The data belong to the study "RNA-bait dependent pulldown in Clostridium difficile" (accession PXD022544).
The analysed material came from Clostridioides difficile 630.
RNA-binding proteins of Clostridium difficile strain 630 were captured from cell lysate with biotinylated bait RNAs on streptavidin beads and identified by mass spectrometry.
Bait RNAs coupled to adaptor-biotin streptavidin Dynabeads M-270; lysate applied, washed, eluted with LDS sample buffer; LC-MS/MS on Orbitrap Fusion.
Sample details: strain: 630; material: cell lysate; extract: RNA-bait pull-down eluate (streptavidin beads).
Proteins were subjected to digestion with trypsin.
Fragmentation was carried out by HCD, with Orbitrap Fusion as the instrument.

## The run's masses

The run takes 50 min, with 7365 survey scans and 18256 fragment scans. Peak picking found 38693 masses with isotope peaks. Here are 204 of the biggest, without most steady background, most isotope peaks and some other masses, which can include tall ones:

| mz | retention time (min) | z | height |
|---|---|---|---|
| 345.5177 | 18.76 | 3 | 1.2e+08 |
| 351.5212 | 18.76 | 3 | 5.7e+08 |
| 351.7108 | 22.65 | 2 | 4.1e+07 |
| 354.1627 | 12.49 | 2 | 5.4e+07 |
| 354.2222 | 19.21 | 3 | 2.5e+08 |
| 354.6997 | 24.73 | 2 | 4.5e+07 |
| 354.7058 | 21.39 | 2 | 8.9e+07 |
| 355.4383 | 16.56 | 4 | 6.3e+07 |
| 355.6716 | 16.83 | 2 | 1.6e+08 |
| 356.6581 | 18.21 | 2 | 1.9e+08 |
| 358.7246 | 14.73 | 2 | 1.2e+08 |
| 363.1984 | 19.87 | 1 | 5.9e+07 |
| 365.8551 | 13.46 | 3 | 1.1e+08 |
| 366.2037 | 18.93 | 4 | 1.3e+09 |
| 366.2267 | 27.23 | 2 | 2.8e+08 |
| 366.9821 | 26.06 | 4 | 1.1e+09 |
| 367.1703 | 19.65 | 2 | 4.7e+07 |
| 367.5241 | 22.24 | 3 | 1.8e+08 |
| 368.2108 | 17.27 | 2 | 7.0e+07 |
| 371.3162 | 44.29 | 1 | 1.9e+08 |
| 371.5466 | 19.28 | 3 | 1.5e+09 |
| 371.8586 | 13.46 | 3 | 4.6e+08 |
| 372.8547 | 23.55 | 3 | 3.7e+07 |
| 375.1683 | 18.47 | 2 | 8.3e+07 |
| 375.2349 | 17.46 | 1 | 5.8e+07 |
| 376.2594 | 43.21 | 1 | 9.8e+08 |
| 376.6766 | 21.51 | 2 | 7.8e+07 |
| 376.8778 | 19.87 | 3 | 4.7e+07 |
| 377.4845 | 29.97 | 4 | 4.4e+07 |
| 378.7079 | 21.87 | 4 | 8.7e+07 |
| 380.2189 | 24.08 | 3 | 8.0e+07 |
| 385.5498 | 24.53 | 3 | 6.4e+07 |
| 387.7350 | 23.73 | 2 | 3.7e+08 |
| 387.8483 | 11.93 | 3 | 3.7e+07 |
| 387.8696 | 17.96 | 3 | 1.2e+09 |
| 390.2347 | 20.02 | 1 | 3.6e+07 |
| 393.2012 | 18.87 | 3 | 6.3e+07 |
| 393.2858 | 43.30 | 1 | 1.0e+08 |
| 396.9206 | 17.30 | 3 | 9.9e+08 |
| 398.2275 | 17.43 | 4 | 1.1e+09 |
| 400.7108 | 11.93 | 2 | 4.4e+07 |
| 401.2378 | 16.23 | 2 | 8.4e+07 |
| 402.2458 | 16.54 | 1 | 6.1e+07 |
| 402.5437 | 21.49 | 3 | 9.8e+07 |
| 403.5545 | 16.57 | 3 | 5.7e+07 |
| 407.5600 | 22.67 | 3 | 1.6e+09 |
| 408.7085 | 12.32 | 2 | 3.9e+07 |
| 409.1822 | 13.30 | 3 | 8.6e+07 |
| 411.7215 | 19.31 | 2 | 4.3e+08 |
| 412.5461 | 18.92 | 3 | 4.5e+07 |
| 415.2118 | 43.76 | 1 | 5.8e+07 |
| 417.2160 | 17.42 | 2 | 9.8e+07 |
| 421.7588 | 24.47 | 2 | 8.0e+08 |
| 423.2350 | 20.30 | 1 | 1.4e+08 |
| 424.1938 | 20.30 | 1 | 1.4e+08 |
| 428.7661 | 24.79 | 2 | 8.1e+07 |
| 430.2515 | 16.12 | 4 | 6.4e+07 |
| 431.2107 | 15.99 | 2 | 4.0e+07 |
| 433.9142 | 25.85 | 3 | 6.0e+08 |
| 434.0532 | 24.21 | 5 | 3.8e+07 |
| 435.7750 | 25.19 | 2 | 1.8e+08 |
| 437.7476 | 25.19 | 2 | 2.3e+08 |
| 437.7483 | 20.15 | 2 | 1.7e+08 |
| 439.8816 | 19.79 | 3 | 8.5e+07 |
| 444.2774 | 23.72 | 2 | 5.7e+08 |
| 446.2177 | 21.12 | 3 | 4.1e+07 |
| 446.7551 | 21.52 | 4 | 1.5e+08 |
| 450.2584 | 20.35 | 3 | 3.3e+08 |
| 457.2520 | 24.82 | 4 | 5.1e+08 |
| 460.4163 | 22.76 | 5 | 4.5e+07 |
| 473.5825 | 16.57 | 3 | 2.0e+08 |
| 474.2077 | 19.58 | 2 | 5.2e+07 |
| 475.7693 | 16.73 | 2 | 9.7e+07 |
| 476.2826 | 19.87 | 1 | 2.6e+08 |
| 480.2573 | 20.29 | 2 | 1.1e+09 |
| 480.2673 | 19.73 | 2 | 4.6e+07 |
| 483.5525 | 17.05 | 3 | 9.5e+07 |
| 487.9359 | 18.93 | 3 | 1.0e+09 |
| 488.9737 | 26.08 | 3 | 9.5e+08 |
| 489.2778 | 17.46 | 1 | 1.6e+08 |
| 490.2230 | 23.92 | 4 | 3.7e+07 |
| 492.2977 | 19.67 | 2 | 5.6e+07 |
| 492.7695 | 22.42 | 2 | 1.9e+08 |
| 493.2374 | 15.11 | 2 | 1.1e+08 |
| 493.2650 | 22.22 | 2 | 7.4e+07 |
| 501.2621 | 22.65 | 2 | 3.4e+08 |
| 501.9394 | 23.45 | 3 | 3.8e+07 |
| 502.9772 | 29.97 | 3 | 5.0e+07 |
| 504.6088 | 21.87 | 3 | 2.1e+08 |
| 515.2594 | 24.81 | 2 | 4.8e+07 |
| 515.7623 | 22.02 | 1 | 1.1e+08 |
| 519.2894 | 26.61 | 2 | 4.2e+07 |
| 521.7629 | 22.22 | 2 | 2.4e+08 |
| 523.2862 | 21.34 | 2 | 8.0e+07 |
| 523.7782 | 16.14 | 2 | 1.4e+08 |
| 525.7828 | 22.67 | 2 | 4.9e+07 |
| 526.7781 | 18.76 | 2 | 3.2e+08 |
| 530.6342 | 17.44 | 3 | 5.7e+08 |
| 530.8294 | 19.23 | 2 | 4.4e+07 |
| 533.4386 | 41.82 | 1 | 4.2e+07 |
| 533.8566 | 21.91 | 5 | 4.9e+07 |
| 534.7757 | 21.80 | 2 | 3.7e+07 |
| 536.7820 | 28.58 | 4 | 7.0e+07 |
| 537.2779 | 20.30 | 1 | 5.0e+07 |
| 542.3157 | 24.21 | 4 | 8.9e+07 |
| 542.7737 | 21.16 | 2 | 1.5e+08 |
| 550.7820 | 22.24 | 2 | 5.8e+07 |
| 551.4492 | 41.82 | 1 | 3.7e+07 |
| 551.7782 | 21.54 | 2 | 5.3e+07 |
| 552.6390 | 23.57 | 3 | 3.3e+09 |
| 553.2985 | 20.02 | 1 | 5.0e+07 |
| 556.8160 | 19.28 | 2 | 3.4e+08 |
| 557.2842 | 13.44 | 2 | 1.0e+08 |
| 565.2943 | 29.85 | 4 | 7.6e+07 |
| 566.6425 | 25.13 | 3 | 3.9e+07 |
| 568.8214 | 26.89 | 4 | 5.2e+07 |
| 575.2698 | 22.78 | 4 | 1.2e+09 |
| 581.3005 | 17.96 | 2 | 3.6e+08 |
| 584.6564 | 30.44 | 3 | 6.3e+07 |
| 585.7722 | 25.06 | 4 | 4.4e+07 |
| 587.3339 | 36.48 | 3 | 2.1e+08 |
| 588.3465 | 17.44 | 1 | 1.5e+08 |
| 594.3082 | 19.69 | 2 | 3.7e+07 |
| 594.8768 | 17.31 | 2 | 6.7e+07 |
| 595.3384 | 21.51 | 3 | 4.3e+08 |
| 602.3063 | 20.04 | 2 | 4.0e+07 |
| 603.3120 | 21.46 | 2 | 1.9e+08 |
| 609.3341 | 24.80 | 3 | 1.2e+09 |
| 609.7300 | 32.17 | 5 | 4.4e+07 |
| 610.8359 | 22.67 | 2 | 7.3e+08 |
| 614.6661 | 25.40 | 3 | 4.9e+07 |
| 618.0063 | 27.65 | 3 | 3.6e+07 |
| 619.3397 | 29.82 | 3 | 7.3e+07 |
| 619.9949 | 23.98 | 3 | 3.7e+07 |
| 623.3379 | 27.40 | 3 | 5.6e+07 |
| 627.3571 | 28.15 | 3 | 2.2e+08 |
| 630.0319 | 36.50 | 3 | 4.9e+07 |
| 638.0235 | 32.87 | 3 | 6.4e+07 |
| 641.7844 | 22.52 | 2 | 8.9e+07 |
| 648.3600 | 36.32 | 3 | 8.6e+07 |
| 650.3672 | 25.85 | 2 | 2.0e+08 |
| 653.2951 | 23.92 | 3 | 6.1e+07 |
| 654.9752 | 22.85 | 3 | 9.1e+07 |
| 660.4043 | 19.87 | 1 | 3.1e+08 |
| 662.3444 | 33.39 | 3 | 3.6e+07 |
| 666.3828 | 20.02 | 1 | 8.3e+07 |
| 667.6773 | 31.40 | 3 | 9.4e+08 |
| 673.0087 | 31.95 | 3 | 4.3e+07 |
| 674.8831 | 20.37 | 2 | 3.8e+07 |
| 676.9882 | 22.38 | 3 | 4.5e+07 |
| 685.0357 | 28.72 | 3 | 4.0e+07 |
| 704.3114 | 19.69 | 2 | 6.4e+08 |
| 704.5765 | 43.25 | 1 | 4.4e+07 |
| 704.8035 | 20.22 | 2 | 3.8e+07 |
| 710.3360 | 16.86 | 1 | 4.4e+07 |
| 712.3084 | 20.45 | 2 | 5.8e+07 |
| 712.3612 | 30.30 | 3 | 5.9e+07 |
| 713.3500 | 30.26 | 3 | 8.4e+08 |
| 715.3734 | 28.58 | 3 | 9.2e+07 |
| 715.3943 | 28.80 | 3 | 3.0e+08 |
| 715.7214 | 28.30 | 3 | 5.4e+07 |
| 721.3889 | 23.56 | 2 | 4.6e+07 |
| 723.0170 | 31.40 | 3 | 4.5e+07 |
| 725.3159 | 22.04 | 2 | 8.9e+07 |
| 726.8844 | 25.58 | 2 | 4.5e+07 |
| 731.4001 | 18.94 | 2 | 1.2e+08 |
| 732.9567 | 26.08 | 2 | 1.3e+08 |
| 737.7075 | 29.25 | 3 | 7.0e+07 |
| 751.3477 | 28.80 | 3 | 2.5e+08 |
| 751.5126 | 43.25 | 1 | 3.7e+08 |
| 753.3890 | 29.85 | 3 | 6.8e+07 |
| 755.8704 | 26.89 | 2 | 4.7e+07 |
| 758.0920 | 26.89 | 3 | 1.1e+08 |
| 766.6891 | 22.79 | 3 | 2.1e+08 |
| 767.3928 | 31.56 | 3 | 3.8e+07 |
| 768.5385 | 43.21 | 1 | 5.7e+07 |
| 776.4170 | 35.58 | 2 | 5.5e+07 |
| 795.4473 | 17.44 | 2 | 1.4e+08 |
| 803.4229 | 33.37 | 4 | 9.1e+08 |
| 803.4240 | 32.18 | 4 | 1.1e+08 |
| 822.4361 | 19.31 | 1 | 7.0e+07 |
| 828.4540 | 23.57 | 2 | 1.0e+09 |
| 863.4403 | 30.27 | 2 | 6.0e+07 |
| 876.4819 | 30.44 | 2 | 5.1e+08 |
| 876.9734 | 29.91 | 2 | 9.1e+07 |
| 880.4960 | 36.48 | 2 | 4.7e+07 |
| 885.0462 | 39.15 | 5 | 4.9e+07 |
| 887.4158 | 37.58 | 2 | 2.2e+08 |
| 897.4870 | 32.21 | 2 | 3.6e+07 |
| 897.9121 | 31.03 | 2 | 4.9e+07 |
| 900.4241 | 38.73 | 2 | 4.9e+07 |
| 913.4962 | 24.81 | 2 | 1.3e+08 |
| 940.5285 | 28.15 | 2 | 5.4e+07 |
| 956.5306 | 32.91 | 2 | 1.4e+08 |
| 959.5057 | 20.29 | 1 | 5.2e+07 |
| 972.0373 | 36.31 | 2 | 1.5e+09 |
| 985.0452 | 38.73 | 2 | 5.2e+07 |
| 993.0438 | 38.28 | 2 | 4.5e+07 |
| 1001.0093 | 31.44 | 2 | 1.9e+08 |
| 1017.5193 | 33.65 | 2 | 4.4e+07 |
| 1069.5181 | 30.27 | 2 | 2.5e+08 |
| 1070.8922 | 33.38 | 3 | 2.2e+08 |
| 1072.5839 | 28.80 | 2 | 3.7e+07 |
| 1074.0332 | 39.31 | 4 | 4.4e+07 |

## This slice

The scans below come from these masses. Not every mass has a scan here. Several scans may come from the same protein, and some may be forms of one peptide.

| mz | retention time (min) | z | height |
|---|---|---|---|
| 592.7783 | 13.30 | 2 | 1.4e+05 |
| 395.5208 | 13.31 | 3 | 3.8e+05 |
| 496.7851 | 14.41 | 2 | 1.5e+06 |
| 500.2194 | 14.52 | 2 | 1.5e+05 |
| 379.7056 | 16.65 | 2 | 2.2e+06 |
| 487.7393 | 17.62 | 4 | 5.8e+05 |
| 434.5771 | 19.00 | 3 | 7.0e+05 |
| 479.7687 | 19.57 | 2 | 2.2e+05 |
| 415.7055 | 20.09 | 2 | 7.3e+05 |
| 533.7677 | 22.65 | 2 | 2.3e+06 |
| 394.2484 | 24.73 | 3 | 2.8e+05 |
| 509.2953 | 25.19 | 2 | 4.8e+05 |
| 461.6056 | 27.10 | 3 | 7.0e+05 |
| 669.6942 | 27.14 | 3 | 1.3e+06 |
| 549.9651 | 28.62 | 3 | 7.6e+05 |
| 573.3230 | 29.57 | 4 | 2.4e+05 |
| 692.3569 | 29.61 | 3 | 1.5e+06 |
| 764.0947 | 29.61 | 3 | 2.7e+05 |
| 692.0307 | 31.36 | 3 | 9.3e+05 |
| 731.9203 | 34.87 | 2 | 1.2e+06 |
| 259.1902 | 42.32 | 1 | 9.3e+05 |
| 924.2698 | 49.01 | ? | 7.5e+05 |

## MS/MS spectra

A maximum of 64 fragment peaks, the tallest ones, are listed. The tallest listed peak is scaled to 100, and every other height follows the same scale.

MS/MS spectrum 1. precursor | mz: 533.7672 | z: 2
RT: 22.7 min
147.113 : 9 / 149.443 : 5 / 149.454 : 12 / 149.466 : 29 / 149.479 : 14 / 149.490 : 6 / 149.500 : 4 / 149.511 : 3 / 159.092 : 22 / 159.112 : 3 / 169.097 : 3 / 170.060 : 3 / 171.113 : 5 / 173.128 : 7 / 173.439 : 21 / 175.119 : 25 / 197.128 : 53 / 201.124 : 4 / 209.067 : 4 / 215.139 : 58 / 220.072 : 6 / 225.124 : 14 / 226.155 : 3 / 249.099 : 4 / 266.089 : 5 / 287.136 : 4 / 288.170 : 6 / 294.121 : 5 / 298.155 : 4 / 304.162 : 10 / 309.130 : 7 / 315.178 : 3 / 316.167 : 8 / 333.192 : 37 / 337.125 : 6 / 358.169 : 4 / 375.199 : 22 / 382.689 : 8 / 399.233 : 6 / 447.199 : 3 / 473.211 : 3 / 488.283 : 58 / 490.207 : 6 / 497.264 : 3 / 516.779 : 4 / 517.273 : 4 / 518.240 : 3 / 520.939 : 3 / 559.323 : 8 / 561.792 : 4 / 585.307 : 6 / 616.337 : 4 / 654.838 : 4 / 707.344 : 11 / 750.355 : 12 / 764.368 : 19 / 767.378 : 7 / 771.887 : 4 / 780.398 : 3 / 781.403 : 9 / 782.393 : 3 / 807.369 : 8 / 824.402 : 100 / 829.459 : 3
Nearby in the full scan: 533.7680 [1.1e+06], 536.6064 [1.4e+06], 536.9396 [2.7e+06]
Best hit: unidentified

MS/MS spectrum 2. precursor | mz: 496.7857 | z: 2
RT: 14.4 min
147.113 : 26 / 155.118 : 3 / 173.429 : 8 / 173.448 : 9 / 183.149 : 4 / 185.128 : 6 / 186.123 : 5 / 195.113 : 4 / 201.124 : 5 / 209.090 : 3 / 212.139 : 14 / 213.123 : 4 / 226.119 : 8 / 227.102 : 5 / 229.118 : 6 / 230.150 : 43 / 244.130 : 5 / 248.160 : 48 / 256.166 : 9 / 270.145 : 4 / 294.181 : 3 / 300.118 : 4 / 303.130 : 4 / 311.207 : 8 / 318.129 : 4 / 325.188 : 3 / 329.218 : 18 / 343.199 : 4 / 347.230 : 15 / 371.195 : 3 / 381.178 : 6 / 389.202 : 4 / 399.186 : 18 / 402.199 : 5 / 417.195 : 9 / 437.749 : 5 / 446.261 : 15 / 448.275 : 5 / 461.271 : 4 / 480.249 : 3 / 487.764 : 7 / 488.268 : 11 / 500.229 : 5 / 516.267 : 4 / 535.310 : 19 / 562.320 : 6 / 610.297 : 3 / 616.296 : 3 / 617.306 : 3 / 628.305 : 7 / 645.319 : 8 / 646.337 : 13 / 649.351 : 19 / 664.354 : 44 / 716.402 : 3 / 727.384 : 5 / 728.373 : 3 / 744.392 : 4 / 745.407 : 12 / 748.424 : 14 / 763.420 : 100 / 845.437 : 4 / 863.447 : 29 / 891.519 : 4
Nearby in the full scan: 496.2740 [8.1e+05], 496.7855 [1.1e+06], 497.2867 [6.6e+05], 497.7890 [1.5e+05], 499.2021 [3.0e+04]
Best hit: TKVESTVTK
Estimated probability: 0.99
Protein: PTS system, glucose-specific IIBC component (ptsG-BC, Q183A0)
Fragment ions:
ion	m/z
y(7)	763.420
y(2)	248.160
y(6)	664.354
b(2)	230.150
y(1)	147.113
y(5)	535.310
b(3)	329.218
y(3)	347.230
y(8)++	446.261
b(2)-H2O	212.139
b(6)	646.337
b(7)	745.407
prec-NH3++	488.268
int. VEST	417.195
b(3)-H2O	311.207
int. VE	229.118
y(8)-NH3++	437.749
y(4)	448.275
int. TV	201.124
int. EST-H2O	300.118
b(2)-NH3	213.123
int. EST	318.129
int. STVT	389.202
y(8)	891.519
b(7)-NH3	728.373
Probable co-eluting peptide: KDVSTNVTK, 2+, precursor 496.27. Ions: b(2) 244.130, b(3) 343.199, y(4) 461.271, y(5) 562.320, b(6) 645.319, y(6) 649.351, b(7) 744.392, y(7) 748.424, b(8) 845.437, y(8) 863.447

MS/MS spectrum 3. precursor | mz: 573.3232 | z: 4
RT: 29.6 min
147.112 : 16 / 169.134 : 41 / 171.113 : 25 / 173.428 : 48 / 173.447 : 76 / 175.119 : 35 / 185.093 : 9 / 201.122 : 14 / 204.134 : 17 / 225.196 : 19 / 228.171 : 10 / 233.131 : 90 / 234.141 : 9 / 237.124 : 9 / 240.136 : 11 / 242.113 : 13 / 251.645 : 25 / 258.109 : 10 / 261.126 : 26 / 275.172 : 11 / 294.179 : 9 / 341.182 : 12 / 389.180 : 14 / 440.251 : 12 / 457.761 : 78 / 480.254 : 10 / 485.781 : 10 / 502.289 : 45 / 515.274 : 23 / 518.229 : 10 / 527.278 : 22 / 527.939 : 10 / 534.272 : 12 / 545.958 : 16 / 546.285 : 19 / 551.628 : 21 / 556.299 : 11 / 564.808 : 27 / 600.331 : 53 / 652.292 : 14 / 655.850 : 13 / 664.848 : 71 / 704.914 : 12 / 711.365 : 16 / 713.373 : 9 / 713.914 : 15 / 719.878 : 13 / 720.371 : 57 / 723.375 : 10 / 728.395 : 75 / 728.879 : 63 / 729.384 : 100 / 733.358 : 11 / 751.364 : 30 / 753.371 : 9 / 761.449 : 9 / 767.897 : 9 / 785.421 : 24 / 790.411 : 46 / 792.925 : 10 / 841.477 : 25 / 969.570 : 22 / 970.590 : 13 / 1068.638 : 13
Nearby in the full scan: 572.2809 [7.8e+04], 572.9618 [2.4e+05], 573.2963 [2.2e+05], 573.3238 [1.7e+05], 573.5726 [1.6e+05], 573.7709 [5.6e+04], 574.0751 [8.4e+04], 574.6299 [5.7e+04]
Best hit: SKTYN[Deamidated]GVLGTTVVKLPELNAGK
Estimated probability: 0.90
Protein: Coenzyme A disulfide reductase (CoA-disulfide reductase) (CoADR) (CD630_17970, Q187A7)
Fragment ions:
ion	m/z
y(7)	728.395
y(5)	502.289
b(7)	751.364
y(8)	841.477
y(9)	969.570
y(2)	204.134
y(7)-NH3	711.365
y(1)	147.112
y(14)++	713.914
b(6)	652.292
y(10)	1068.638
y(14)-H2O++	704.914
b(7)-H2O	733.358
y(3)	275.172
b(4)	480.254
y(15)-H2O++	761.449

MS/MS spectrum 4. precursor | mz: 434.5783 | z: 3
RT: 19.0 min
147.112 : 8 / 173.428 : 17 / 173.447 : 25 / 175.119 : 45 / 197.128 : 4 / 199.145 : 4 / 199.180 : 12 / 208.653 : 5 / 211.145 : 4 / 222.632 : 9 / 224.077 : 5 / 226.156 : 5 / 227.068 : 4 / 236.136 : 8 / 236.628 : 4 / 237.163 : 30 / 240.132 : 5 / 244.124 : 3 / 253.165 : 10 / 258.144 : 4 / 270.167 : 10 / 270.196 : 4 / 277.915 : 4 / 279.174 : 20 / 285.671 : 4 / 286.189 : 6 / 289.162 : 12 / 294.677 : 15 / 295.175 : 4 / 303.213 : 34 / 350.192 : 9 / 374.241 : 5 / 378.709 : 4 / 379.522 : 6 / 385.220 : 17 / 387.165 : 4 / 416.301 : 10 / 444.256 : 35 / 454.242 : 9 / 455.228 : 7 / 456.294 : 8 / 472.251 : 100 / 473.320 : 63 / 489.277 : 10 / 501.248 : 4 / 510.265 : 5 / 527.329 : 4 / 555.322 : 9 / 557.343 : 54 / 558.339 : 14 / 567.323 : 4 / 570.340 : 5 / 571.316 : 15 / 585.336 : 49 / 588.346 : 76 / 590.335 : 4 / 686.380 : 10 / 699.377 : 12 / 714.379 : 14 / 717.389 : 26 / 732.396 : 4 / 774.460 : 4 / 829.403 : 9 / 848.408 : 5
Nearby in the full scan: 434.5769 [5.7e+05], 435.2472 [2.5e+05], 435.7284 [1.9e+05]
Best hit: LRDSIEN[Deamidated]GIKR
Estimated probability: 0.99
Protein: Coenzyme A disulfide reductase (CoA-disulfide reductase) (CoADR) (CD630_17970, Q187A7)
Fragment ions:
ion	m/z
b(4)	472.251
y(5)	588.346
y(4)	473.320
a(5)	557.343
b(5)	585.336
y(1)	175.119
a(4)	444.256
y(2)	303.213
y(4)++	237.163
y(6)	717.389
b(3)	385.220
y(5)++	294.677
y(5)-NH3	571.316
b(6)	714.379
y(6)-H2O	699.377
a(6)	686.380
b(2)-NH3	253.165
y(3)	416.301
y(6)-H2O++	350.192
b(4)-H2O	454.242
b(7)	829.403
y(4)-NH3	456.294
b(4)-NH3	455.228
y(2)-NH3	286.189
y(3)++	208.653
b(5)-H2O	567.323
b(2)	270.196
b(4)++	236.628

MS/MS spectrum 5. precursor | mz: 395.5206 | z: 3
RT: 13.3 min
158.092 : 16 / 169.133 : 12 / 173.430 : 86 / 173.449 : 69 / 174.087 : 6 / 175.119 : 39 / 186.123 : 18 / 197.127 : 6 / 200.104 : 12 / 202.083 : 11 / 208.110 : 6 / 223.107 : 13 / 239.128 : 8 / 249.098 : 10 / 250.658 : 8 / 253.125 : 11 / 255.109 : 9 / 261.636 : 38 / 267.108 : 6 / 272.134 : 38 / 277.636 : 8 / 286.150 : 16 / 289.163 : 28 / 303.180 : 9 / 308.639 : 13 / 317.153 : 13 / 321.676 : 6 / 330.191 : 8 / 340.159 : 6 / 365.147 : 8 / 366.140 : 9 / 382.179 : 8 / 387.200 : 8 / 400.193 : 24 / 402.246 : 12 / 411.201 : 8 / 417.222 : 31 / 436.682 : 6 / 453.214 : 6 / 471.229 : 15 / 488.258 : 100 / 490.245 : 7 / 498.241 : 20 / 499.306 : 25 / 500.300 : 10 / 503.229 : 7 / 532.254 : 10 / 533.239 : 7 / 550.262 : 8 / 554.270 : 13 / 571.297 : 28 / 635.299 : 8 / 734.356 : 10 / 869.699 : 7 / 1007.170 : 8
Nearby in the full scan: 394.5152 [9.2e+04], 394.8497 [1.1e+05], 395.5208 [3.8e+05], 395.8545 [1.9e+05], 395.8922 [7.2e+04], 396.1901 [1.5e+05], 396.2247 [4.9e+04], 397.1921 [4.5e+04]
Best hit: GKNSYM[Oxidation]AQNR
Estimated probability: 0.99
Protein: Coenzyme A disulfide reductase (CoA-disulfide reductase) (CoADR) (CD630_17970, Q187A7)
Fragment ions:
ion	m/z
y(4)	488.258
y(1)	175.119
y(2)-NH3	272.134
y(3)	417.222
y(2)	289.163
y(5)-CH4SO	571.297
y(3)-NH3	400.193
b(2)	186.123
y(1)-NH3	158.092
y(4)-NH3	471.229
y(6)-CH4SO	734.356
b(5)-H2O	532.254
int. NSY	365.147
b(5)	550.262
y(5)	635.299
b(4)	387.200
b(5)-NH3	533.239

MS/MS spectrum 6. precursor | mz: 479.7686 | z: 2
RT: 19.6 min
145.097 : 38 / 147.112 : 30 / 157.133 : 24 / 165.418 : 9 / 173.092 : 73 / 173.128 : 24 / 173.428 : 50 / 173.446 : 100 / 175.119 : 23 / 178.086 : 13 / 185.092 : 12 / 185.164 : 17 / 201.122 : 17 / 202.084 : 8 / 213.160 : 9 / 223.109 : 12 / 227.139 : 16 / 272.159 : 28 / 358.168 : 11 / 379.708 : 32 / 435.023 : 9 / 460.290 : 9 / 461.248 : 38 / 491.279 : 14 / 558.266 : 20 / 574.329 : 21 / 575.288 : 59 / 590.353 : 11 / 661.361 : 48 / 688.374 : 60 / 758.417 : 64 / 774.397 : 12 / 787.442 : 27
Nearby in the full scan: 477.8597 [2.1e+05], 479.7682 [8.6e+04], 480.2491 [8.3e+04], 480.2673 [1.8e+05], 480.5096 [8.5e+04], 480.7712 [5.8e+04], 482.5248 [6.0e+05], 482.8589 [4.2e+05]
Best hit: VTPSNIATR
Estimated probability: 0.99
Protein: Synthetase (CD630_14030, Q18BS4)
Fragment ions:
ion	m/z
y(7)	758.417
y(6)	661.361
y(7)++	379.708
a(2)	173.128
y(1)	175.119
y(5)	574.329
b(2)	201.122
y(4)	460.290
Probable co-eluting peptide: TAVINAASGR, 2+, precursor 480.27. Ions: b(2) 173.092, b(3) 272.159, y(5) 461.248, y(6) 575.288, y(7) 688.374, y(8) 787.442

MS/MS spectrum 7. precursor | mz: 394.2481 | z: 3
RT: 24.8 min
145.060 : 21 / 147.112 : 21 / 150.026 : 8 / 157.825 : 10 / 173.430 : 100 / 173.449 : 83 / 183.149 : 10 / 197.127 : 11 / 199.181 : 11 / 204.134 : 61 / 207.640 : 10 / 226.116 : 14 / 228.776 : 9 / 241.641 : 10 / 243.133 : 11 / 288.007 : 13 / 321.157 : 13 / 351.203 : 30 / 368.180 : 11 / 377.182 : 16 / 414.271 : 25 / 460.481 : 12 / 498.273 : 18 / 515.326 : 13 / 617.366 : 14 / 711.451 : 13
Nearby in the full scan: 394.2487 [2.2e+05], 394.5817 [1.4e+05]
Best hit: IDKIPVTPIGK
Estimated probability: 0.99
Protein: Synthetase (CD630_14030, Q18BS4)
Fragment ions:
ion	m/z
y(2)	204.134
y(4)	414.271
y(1)	147.112
y(7)	711.451
y(5)	515.326
y(4)++	207.640

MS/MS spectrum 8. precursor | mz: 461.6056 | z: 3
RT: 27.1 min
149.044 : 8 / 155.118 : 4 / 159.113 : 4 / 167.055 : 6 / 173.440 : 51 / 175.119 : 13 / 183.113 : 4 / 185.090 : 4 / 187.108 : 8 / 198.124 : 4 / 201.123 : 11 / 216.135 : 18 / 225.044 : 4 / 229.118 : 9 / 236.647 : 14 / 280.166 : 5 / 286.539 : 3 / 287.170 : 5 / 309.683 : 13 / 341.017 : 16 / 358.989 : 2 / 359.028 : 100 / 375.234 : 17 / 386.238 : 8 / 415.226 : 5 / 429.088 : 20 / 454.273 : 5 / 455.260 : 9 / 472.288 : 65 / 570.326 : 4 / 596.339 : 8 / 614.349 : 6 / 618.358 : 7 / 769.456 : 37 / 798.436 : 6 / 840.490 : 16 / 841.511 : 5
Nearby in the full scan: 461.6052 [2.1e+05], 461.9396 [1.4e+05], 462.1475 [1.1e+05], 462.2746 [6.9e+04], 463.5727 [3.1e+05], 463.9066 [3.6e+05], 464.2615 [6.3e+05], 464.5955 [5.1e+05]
Best hit: LDVSKAPSIPSLR
Estimated probability: 0.99
Protein: Coenzyme A disulfide reductase (CoA-disulfide reductase) (CoADR) (CD630_17970, Q187A7)
Fragment ions:
ion	m/z
y(4)	472.288
y(7)	769.456
int. SK	216.135
y(3)	375.234
y(8)	840.490
y(4)++	236.647
y(1)	175.119
a(2)	201.123
b(2)	229.118
y(4)-NH3	455.260
int. VSKA	386.238
b(6)-H2O	596.339
int. VS	187.108
b(6)	614.349
b(8)	798.436
y(4)-H2O	454.273
int. SKA	287.170
int. PS	185.090
int. SK-H2O	198.124
int. VS-CO	159.113

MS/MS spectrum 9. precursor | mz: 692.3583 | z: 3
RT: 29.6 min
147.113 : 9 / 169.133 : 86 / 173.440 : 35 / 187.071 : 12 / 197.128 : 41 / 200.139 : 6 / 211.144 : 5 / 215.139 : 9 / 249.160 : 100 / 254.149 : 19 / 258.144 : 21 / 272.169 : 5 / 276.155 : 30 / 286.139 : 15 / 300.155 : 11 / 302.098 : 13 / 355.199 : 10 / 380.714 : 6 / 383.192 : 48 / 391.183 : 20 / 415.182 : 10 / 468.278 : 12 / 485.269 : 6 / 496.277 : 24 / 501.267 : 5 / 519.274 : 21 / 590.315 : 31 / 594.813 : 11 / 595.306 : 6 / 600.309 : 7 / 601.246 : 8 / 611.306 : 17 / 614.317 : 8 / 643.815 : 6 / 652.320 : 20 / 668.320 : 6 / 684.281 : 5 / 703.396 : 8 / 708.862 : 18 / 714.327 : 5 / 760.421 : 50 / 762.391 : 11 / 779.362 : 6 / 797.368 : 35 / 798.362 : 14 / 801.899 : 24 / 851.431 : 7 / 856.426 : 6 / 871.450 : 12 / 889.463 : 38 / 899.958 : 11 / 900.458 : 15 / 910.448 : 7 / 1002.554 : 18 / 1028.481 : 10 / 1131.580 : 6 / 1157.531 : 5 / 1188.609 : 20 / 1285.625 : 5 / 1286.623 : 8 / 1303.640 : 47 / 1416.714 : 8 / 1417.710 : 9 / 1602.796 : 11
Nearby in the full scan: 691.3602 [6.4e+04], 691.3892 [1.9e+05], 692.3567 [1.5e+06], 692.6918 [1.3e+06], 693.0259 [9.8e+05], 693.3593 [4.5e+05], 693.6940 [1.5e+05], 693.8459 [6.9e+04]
Best hit: YIPVGEIN[Deamidated]GEIEGLAKDEK
Estimated probability: 0.99
Protein: Coenzyme A disulfide reductase (CoA-disulfide reductase) (CoADR) (CD630_17970, Q187A7)
Fragment ions:
ion	m/z
a(2)	249.160
int. PV-CO	169.133
y(7)	760.421
int. PVGE	383.192
y(12)	1303.640
int. PV	197.128
y(8)	889.463
y(5)	590.315
y(2)	276.155
int. PVGEI	496.277
y(15)++	801.899
y(2)-H2O	258.144
y(4)	519.274
y(11)	1188.609
y(12)++	652.320
y(3)	391.183
int. PVG	254.149
y(9)	1002.554
y(13)++	708.862
int. PVGEIN[Deamidated]	611.306
b(17)++	900.458
int. VGE	286.139
int. N[Deamidated]GE	302.098
int. GE	187.071
y(8)-H2O	871.450
y(17)++	899.958
y(11)++	594.813
int. GEI	300.155
y(15)	1602.796
int. GEIN[Deamidated]	415.182
y(13) M+1	1417.710
y(1)	147.113
y(13)	1416.714
y(6)	703.396
y(12)-NH3	1286.623
y(17)+++	600.309
y(16)++	851.431
y(10)	1131.580
y(7)++	380.714
y(12)-NH3++	643.815
int. AK	200.139
int. IP	211.144
y(12)-H2O	1285.625
y(4)-H2O	501.267

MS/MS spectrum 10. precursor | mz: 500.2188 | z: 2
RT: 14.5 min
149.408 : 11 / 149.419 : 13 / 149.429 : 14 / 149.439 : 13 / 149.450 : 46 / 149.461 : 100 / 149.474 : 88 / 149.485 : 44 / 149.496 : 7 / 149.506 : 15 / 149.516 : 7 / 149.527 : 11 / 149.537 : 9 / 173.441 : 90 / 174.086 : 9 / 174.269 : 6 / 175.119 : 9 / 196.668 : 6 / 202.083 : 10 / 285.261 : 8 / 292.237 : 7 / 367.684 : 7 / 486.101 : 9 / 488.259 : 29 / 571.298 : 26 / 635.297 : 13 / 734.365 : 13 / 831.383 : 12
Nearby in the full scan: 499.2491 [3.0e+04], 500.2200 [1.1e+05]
Against scan 5, this peptide measures about 185.12 Da lighter. Recurring here: scan 5's y(1), y(4) and y(5). Shifted by that mass: that scan's b(4) to 202.083 (b(2) here).
Best hit: NSYM[Oxidation]AQNR
Estimated probability: 0.85
Protein: Coenzyme A disulfide reductase (CoA-disulfide reductase) (CoADR) (CD630_17970, Q187A7)
Fragment ions:
ion	m/z
y(4)	488.259
y(5)-CH4SO	571.298
y(5)	635.297
b(2)	202.083
a(2)	174.086
y(1)	175.119

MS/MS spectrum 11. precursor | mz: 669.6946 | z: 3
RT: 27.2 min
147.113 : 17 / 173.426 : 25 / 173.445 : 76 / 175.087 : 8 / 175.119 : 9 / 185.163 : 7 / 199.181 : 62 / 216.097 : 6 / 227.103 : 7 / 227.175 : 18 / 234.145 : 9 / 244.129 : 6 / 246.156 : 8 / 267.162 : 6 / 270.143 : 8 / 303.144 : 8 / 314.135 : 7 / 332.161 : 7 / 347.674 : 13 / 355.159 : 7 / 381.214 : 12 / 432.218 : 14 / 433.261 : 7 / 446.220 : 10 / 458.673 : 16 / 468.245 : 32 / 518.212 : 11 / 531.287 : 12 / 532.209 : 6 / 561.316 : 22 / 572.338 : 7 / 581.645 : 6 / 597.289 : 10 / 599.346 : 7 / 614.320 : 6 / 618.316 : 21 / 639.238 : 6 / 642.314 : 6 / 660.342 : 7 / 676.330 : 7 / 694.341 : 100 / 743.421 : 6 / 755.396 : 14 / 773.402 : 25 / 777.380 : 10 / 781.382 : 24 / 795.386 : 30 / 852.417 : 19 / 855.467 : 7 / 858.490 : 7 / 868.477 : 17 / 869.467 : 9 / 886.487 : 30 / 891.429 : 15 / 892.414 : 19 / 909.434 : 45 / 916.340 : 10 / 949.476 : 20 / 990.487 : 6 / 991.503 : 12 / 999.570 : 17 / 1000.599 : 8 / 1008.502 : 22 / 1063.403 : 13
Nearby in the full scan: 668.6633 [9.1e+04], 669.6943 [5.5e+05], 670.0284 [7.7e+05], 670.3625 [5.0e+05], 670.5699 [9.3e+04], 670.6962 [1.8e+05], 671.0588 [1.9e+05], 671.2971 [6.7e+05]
Best hit: IIEDKSSLIVNTPESFSK
Estimated probability: 0.99
Protein: Coenzyme A disulfide reductase (CoA-disulfide reductase) (CoADR) (CD630_17970, Q187A7)
Fragment ions:
ion	m/z
y(6)	694.341
a(2)	199.181
y(8)	909.434
y(4)	468.245
b(8)	886.487
y(7)	795.386
b(7)	773.402
y(9)	1008.502
y(8)-NH3	892.414
b(2)	227.175
b(8)-H2O	868.477
y(1)	147.113
b(9)	999.570
y(8)-H2O	891.429
b(7)-H2O	755.396
y(6)++	347.674
y(3)	381.214
y(5)	597.289
y(7)-H2O	777.380
y(8)-H2O++	446.220
b(8)-NH3	869.467
y(2)	234.145
y(6)-H2O	676.330
a(8)	858.490
int. PE	227.103
int. PES	314.135
b(5)	599.346
y(9)-H2O	990.487
int. NT	216.097
int. DK	244.129

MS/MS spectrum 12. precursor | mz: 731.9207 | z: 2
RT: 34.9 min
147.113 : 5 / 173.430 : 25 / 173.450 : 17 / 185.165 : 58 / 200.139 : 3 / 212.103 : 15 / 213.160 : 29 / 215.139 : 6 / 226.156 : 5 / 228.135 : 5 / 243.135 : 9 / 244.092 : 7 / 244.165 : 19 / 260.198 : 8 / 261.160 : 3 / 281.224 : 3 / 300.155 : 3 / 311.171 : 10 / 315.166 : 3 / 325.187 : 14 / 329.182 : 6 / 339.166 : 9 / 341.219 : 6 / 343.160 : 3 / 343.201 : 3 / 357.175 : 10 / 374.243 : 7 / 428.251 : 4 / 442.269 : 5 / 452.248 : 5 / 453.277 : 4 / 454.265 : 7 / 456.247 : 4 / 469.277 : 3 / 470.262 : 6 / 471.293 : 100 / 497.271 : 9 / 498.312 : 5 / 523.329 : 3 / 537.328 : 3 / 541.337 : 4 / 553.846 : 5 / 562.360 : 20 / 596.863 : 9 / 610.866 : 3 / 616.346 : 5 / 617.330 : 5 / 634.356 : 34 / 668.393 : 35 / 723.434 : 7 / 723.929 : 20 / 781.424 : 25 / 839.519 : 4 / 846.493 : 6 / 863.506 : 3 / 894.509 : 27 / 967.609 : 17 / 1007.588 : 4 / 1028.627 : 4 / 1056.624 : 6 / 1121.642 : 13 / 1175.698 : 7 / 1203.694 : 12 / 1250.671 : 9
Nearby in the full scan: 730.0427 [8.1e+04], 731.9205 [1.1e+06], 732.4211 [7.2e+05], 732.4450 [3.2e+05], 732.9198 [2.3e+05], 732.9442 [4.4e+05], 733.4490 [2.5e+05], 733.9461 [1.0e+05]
Best hit: VLEGGILFYPNLK
Estimated probability: 0.99
Protein: Coenzyme A disulfide reductase (CoA-disulfide reductase) (CoADR) (CD630_17970, Q187A7)
Fragment ions:
ion	m/z
y(4)	471.293
a(2)	185.165
y(5)	634.356
b(2)	213.160
y(7)	894.509
y(6)	781.424
int. PN	212.103
int. PNL	325.187
y(10)	1121.642
int. LEGG	357.175
y(11)	1250.671
int. LE	243.135
y(2)	260.198
y(4)-NH3	454.265
y(3)	374.243
int. EGG	244.092
int. GGIL	341.219
int. LE-CO	215.139
y(5)-NH3	617.330
int. NL	228.135
y(1)	147.113
a(5)	428.251
b(5)	456.247
y(8)	1007.588
int. NL-CO	200.139
int. LF	261.160
int. LEG	300.155

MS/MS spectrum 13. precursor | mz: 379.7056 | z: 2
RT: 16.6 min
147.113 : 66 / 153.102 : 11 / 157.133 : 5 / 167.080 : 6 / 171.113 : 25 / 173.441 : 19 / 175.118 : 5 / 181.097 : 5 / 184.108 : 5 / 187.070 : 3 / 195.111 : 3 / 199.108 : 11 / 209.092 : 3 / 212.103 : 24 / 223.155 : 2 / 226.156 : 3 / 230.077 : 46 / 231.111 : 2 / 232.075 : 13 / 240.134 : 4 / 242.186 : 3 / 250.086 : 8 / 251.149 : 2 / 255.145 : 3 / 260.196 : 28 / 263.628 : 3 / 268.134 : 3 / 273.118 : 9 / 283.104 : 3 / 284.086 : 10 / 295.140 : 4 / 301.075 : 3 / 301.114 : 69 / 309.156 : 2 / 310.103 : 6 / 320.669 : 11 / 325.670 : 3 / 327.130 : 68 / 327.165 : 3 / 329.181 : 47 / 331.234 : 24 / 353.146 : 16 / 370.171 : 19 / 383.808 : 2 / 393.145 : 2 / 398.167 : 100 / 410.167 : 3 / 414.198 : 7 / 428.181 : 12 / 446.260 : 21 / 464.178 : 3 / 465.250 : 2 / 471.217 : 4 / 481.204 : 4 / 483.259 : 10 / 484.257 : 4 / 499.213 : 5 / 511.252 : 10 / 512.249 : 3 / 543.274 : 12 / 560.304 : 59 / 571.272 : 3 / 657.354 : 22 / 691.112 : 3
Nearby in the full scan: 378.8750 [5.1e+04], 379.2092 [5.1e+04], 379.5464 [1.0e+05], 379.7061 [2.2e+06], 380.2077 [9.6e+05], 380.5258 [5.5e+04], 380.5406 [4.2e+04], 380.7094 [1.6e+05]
Best hit: TPNDAIK
Estimated probability: 0.99
Protein: Coenzyme A disulfide reductase (CoA-disulfide reductase) (CoADR) (CD630_17970, Q187A7)
Fragment ions:
ion	m/z
int. PNDA	398.167
int. NDA	301.114
int. PND	327.130
y(1)	147.113
y(5)	560.304
y(6)++	329.181
y(2)	260.196
a(2)	171.113
y(3)	331.234
y(6)	657.354
y(4)	446.260
b(4)	428.181
y(5)-NH3	543.274
y(6)-NH3++	320.669
b(2)	199.108
int. PNDAI	511.252
int. NDAI	414.198
b(5)	499.213
b(2)-H2O	181.097
b(5)-H2O	481.204
b(3)-H2O	295.140
a(5)	471.217
y(2)-H2O	242.186
b(4)-H2O	410.167

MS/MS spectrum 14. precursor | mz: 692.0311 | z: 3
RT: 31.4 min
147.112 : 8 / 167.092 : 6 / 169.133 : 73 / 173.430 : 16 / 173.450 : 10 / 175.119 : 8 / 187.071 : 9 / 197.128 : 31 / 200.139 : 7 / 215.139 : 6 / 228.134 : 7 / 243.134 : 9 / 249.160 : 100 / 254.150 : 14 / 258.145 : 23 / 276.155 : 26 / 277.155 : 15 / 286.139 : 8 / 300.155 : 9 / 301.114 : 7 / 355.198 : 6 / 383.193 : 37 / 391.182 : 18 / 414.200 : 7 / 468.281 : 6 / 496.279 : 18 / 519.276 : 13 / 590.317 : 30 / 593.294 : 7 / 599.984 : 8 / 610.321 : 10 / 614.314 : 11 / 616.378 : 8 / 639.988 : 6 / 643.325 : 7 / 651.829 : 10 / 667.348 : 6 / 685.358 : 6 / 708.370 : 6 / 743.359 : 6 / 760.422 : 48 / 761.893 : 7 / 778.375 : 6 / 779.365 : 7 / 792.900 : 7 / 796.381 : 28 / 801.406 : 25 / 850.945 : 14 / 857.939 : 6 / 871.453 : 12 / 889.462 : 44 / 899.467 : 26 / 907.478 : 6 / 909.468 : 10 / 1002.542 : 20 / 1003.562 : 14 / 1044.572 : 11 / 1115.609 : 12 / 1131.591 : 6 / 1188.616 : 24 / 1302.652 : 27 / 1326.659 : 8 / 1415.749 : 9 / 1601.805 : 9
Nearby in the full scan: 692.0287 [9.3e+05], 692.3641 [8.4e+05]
Compared with scan 9, the neutral mass is about 0.98 Da lighter. Recurring here: scan 9's y(3), y(4), y(5), y(7), y(8), y(9), y(10) and y(11). Shifted by that mass, divided by the ion's charge: scan 9's y(12) to 1302.652, y(12)++ to 651.829, y(13) to 1415.749, y(13)++ to 708.370, y(15) to 1601.805.
Best hit: YIPVGEINGEIEGLAKDEK
Estimated probability: 0.99
Protein: Coenzyme A disulfide reductase (CoA-disulfide reductase) (CoADR) (CD630_17970, Q187A7)
Fragment ions:
ion	m/z
a(2)	249.160
int. PV-CO	169.133
y(7)	760.422
y(8)	889.462
int. PVGE	383.193
int. PV	197.128
y(5)	590.317
y(12)	1302.652
y(2)	276.155
y(17)++	899.467
y(15)++	801.406
y(11)	1188.616
y(2)-H2O	258.145
y(9)	1002.542
y(3)	391.182
int. PVGEI	496.279
b(2)	277.155
int. PVG	254.150
y(16)++	850.945
y(4)	519.276
y(8)-H2O	871.453
int. PVGEIN	610.321
y(12)++	651.829
int. GE	187.071
y(15)	1601.805
int. GEI	300.155
y(13)	1415.749
int. EI	243.134
y(1)	147.112
int. VGE	286.139
int. NGE	301.114
int. AK	200.139
y(15)-NH3++	792.900
int. GEIN	414.200
y(12)-NH3++	643.325
int. IN	228.134
int. EI-CO	215.139
y(10)	1131.591
y(13)++	708.370

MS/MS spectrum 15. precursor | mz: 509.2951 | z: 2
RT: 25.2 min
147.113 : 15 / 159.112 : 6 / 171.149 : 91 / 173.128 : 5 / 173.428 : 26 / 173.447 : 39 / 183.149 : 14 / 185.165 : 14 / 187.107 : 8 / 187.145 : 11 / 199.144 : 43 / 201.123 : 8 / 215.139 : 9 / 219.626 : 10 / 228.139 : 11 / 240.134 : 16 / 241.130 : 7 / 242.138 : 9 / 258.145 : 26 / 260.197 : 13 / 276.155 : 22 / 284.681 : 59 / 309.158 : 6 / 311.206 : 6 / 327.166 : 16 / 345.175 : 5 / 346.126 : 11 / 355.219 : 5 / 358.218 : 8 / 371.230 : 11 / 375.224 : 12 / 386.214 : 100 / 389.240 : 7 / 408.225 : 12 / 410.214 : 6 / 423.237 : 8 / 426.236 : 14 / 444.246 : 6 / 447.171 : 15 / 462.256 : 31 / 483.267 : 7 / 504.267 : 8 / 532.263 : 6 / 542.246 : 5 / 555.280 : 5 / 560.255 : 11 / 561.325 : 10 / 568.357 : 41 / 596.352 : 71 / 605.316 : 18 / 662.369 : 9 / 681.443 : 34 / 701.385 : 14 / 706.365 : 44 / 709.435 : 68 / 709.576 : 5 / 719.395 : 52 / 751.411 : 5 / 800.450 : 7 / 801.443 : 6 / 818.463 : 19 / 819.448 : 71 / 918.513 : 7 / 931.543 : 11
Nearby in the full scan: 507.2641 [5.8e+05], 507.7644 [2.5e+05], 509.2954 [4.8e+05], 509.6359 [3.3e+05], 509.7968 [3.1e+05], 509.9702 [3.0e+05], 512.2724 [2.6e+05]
Best hit: VVITTDELK
Estimated probability: 0.99
Protein: Synthetase (CD630_14030, Q18BS4)
Fragment ions:
ion	m/z
a(2)	171.149
y(7)	819.448
y(6)	706.365
b(2)	199.144
y(5)	605.316
y(1)	147.113
int. TTDE	447.171
y(2)	260.197
int. TDE	346.126
y(3)-H2O	371.230
y(4)	504.267
y(8)	918.513
y(3)	389.240
y(7)-H2O	801.443
y(6)-NH3++	345.175
Probable co-eluting peptide: TRQPILVGTVSVEK, 3+, precursor 509.64. Ions: y(2) 276.155, y(3) 375.224, b(3) 386.214, y(4) 462.256, b(4) 483.267, y(5) 561.325, b(5) 596.352, y(6) 662.369, b(6) 709.435, y(7) 719.395, y(8) 818.463, y(9) 931.543

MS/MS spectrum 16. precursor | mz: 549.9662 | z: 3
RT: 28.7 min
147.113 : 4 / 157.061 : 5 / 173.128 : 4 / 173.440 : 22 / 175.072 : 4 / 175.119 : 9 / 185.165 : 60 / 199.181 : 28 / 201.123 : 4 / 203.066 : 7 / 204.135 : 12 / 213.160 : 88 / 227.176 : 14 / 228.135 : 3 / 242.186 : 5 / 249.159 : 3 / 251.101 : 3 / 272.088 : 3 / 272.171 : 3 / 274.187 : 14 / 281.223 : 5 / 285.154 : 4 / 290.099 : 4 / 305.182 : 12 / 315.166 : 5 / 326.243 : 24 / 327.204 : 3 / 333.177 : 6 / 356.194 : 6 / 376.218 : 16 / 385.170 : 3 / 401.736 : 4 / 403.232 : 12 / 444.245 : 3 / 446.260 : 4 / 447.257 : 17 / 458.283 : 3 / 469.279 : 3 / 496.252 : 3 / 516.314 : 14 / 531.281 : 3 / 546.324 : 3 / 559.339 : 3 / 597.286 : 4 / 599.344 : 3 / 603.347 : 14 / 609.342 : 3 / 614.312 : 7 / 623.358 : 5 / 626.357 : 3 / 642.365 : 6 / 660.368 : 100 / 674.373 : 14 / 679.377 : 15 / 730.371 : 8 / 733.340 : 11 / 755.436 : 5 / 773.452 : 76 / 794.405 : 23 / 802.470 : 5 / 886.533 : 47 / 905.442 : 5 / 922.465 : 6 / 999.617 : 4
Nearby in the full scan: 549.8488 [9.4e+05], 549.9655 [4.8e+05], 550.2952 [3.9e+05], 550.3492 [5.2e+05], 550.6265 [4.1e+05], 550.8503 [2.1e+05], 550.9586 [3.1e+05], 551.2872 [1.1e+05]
Best hit: SDSIKSDIKDIIEGK
Estimated probability: 0.90
Protein: PTS system, glucose-specific IIBC component (ptsG-BC, Q183A0)
Fragment ions:
ion	m/z
y(6)	674.373
y(2)	204.135
b(7)	733.340
b(2)	203.066
y(3)	333.177
y(3)-H2O	315.166
y(11)++	623.358
y(7)	802.470
y(1)	147.113
b(3)	290.099
y(4)	446.260
y(7)++	401.736
a(2)	175.072
b(4)-H2O	385.170
y(5)	559.339
y(8)++	458.283
b(5)	531.281
b(3)-H2O	272.088
Probable co-eluting peptide: VLIIGGVAAGTK, 2+, precursor 549.85. Ions: b(2) 213.160, y(3) 305.182, b(3) 326.243, y(4) 376.218, y(5) 447.257, y(6) 546.324, y(7) 603.347, y(8) 660.368, y(9) 773.452, y(10) 886.533, y(11) 999.617

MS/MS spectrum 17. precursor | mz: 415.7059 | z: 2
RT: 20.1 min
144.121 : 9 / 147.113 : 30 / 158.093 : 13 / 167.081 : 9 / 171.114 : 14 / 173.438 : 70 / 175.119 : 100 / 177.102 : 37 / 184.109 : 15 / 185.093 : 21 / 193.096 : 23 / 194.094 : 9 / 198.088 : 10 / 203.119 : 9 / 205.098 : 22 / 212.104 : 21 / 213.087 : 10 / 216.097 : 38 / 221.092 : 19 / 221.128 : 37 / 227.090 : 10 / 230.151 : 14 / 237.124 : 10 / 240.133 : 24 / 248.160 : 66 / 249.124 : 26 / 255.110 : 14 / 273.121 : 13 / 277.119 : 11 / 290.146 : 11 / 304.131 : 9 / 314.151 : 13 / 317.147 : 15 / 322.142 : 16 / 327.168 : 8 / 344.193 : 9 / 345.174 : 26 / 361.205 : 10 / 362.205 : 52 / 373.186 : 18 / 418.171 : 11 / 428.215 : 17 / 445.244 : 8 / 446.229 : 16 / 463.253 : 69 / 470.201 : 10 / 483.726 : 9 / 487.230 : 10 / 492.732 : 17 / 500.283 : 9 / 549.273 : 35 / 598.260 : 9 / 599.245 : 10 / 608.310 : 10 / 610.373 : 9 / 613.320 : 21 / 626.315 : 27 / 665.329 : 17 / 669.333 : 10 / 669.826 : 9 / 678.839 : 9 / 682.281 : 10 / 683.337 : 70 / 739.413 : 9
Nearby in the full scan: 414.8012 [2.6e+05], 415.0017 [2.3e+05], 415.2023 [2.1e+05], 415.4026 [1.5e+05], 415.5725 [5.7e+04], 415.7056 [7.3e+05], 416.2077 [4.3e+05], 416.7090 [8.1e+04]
Best hit: FGYTNTK
Estimated probability: 0.99
Protein: Coenzyme A disulfide reductase (CoA-disulfide reductase) (CoADR) (CD630_17970, Q187A7)
Fragment ions:
ion	m/z
y(6)	683.337
y(4)	463.253
y(2)	248.160
y(3)	362.205
a(2)	177.102
y(1)	147.113
y(5)	626.315
y(3)-NH3	345.174
b(2)	205.098
y(6)-H2O	665.329
y(4)-NH3	446.229
int. GYT	322.142
int. TNT	317.147
y(2)-H2O	230.151
y(5)-H2O	608.310
int. GYT-H2O	304.131
y(3)-H2O	344.193
y(4)-H2O	445.244

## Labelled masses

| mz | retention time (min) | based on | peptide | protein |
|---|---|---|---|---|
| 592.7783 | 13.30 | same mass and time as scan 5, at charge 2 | GKNSYM[Oxidation]AQNR | Coenzyme A disulfide reductase (CoA-disulfide reductase) (CoADR) (Q187A7) |
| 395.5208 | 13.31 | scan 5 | GKNSYM[Oxidation]AQNR | Coenzyme A disulfide reductase (CoA-disulfide reductase) (CoADR) (Q187A7) |
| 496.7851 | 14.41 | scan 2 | TKVESTVTK | ptsG-BC |
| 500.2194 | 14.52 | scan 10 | NSYM[Oxidation]AQNR | Coenzyme A disulfide reductase (CoA-disulfide reductase) (CoADR) (Q187A7) |
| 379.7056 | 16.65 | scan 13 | TPNDAIK | Coenzyme A disulfide reductase (CoA-disulfide reductase) (CoADR) (Q187A7) |
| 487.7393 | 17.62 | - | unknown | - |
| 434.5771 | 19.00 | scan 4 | LRDSIEN[Deamidated]GIKR | Coenzyme A disulfide reductase (CoA-disulfide reductase) (CoADR) (Q187A7) |
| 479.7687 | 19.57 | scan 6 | VTPSNIATR | Synthetase (Q18BS4) |
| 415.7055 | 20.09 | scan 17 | FGYTNTK | Coenzyme A disulfide reductase (CoA-disulfide reductase) (CoADR) (Q187A7) |
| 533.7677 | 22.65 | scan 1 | unknown | - |
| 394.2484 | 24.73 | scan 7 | IDKIPVTPIGK | Synthetase (Q18BS4) |
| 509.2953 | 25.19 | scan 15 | VVITTDELK | Synthetase (Q18BS4) |
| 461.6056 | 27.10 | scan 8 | LDVSKAPSIPSLR | Coenzyme A disulfide reductase (CoA-disulfide reductase) (CoADR) (Q187A7) |
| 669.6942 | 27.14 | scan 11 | IIEDKSSLIVNTPESFSK | Coenzyme A disulfide reductase (CoA-disulfide reductase) (CoADR) (Q187A7) |
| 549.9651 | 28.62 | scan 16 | SDSIKSDIKDIIEGK | ptsG-BC |
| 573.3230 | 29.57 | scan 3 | SKTYN[Deamidated]GVLGTTVVKLPELNAGK | Coenzyme A disulfide reductase (CoA-disulfide reductase) (CoADR) (Q187A7) |
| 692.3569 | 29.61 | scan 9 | YIPVGEIN[Deamidated]GEIEGLAKDEK | Coenzyme A disulfide reductase (CoA-disulfide reductase) (CoADR) (Q187A7) |
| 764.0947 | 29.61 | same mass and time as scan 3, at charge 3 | SKTYN[Deamidated]GVLGTTVVKLPELNAGK | Coenzyme A disulfide reductase (CoA-disulfide reductase) (CoADR) (Q187A7) |
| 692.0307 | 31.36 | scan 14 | YIPVGEINGEIEGLAKDEK | Coenzyme A disulfide reductase (CoA-disulfide reductase) (CoADR) (Q187A7) |
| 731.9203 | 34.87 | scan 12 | VLEGGILFYPNLK | Coenzyme A disulfide reductase (CoA-disulfide reductase) (CoADR) (Q187A7) |
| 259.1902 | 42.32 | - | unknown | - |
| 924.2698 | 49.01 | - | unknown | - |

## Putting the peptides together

- Scans 2 and 16: 2 peptides of PTS system, glucose-specific IIBC component (ptsG-BC, Q183A0). These scans cover residues 489-512 of its 523 residues.
- Scans 3, 4, 5, 8, 9, 10, 11, 12, 13, 14 and 17: 10 peptides of Coenzyme A disulfide reductase (CoA-disulfide reductase) (CoADR) (CD630_17970, Q187A7). These scans cover residues 52-69, 135-152, 318-339, 468-499, 507-516 and 520-539 of its 543 residues.
- Scans 6, 7 and 15: 3 peptides of Synthetase (CD630_14030, Q18BS4). These scans cover residues 256-264, 344-352 and 711-721 of its 729 residues.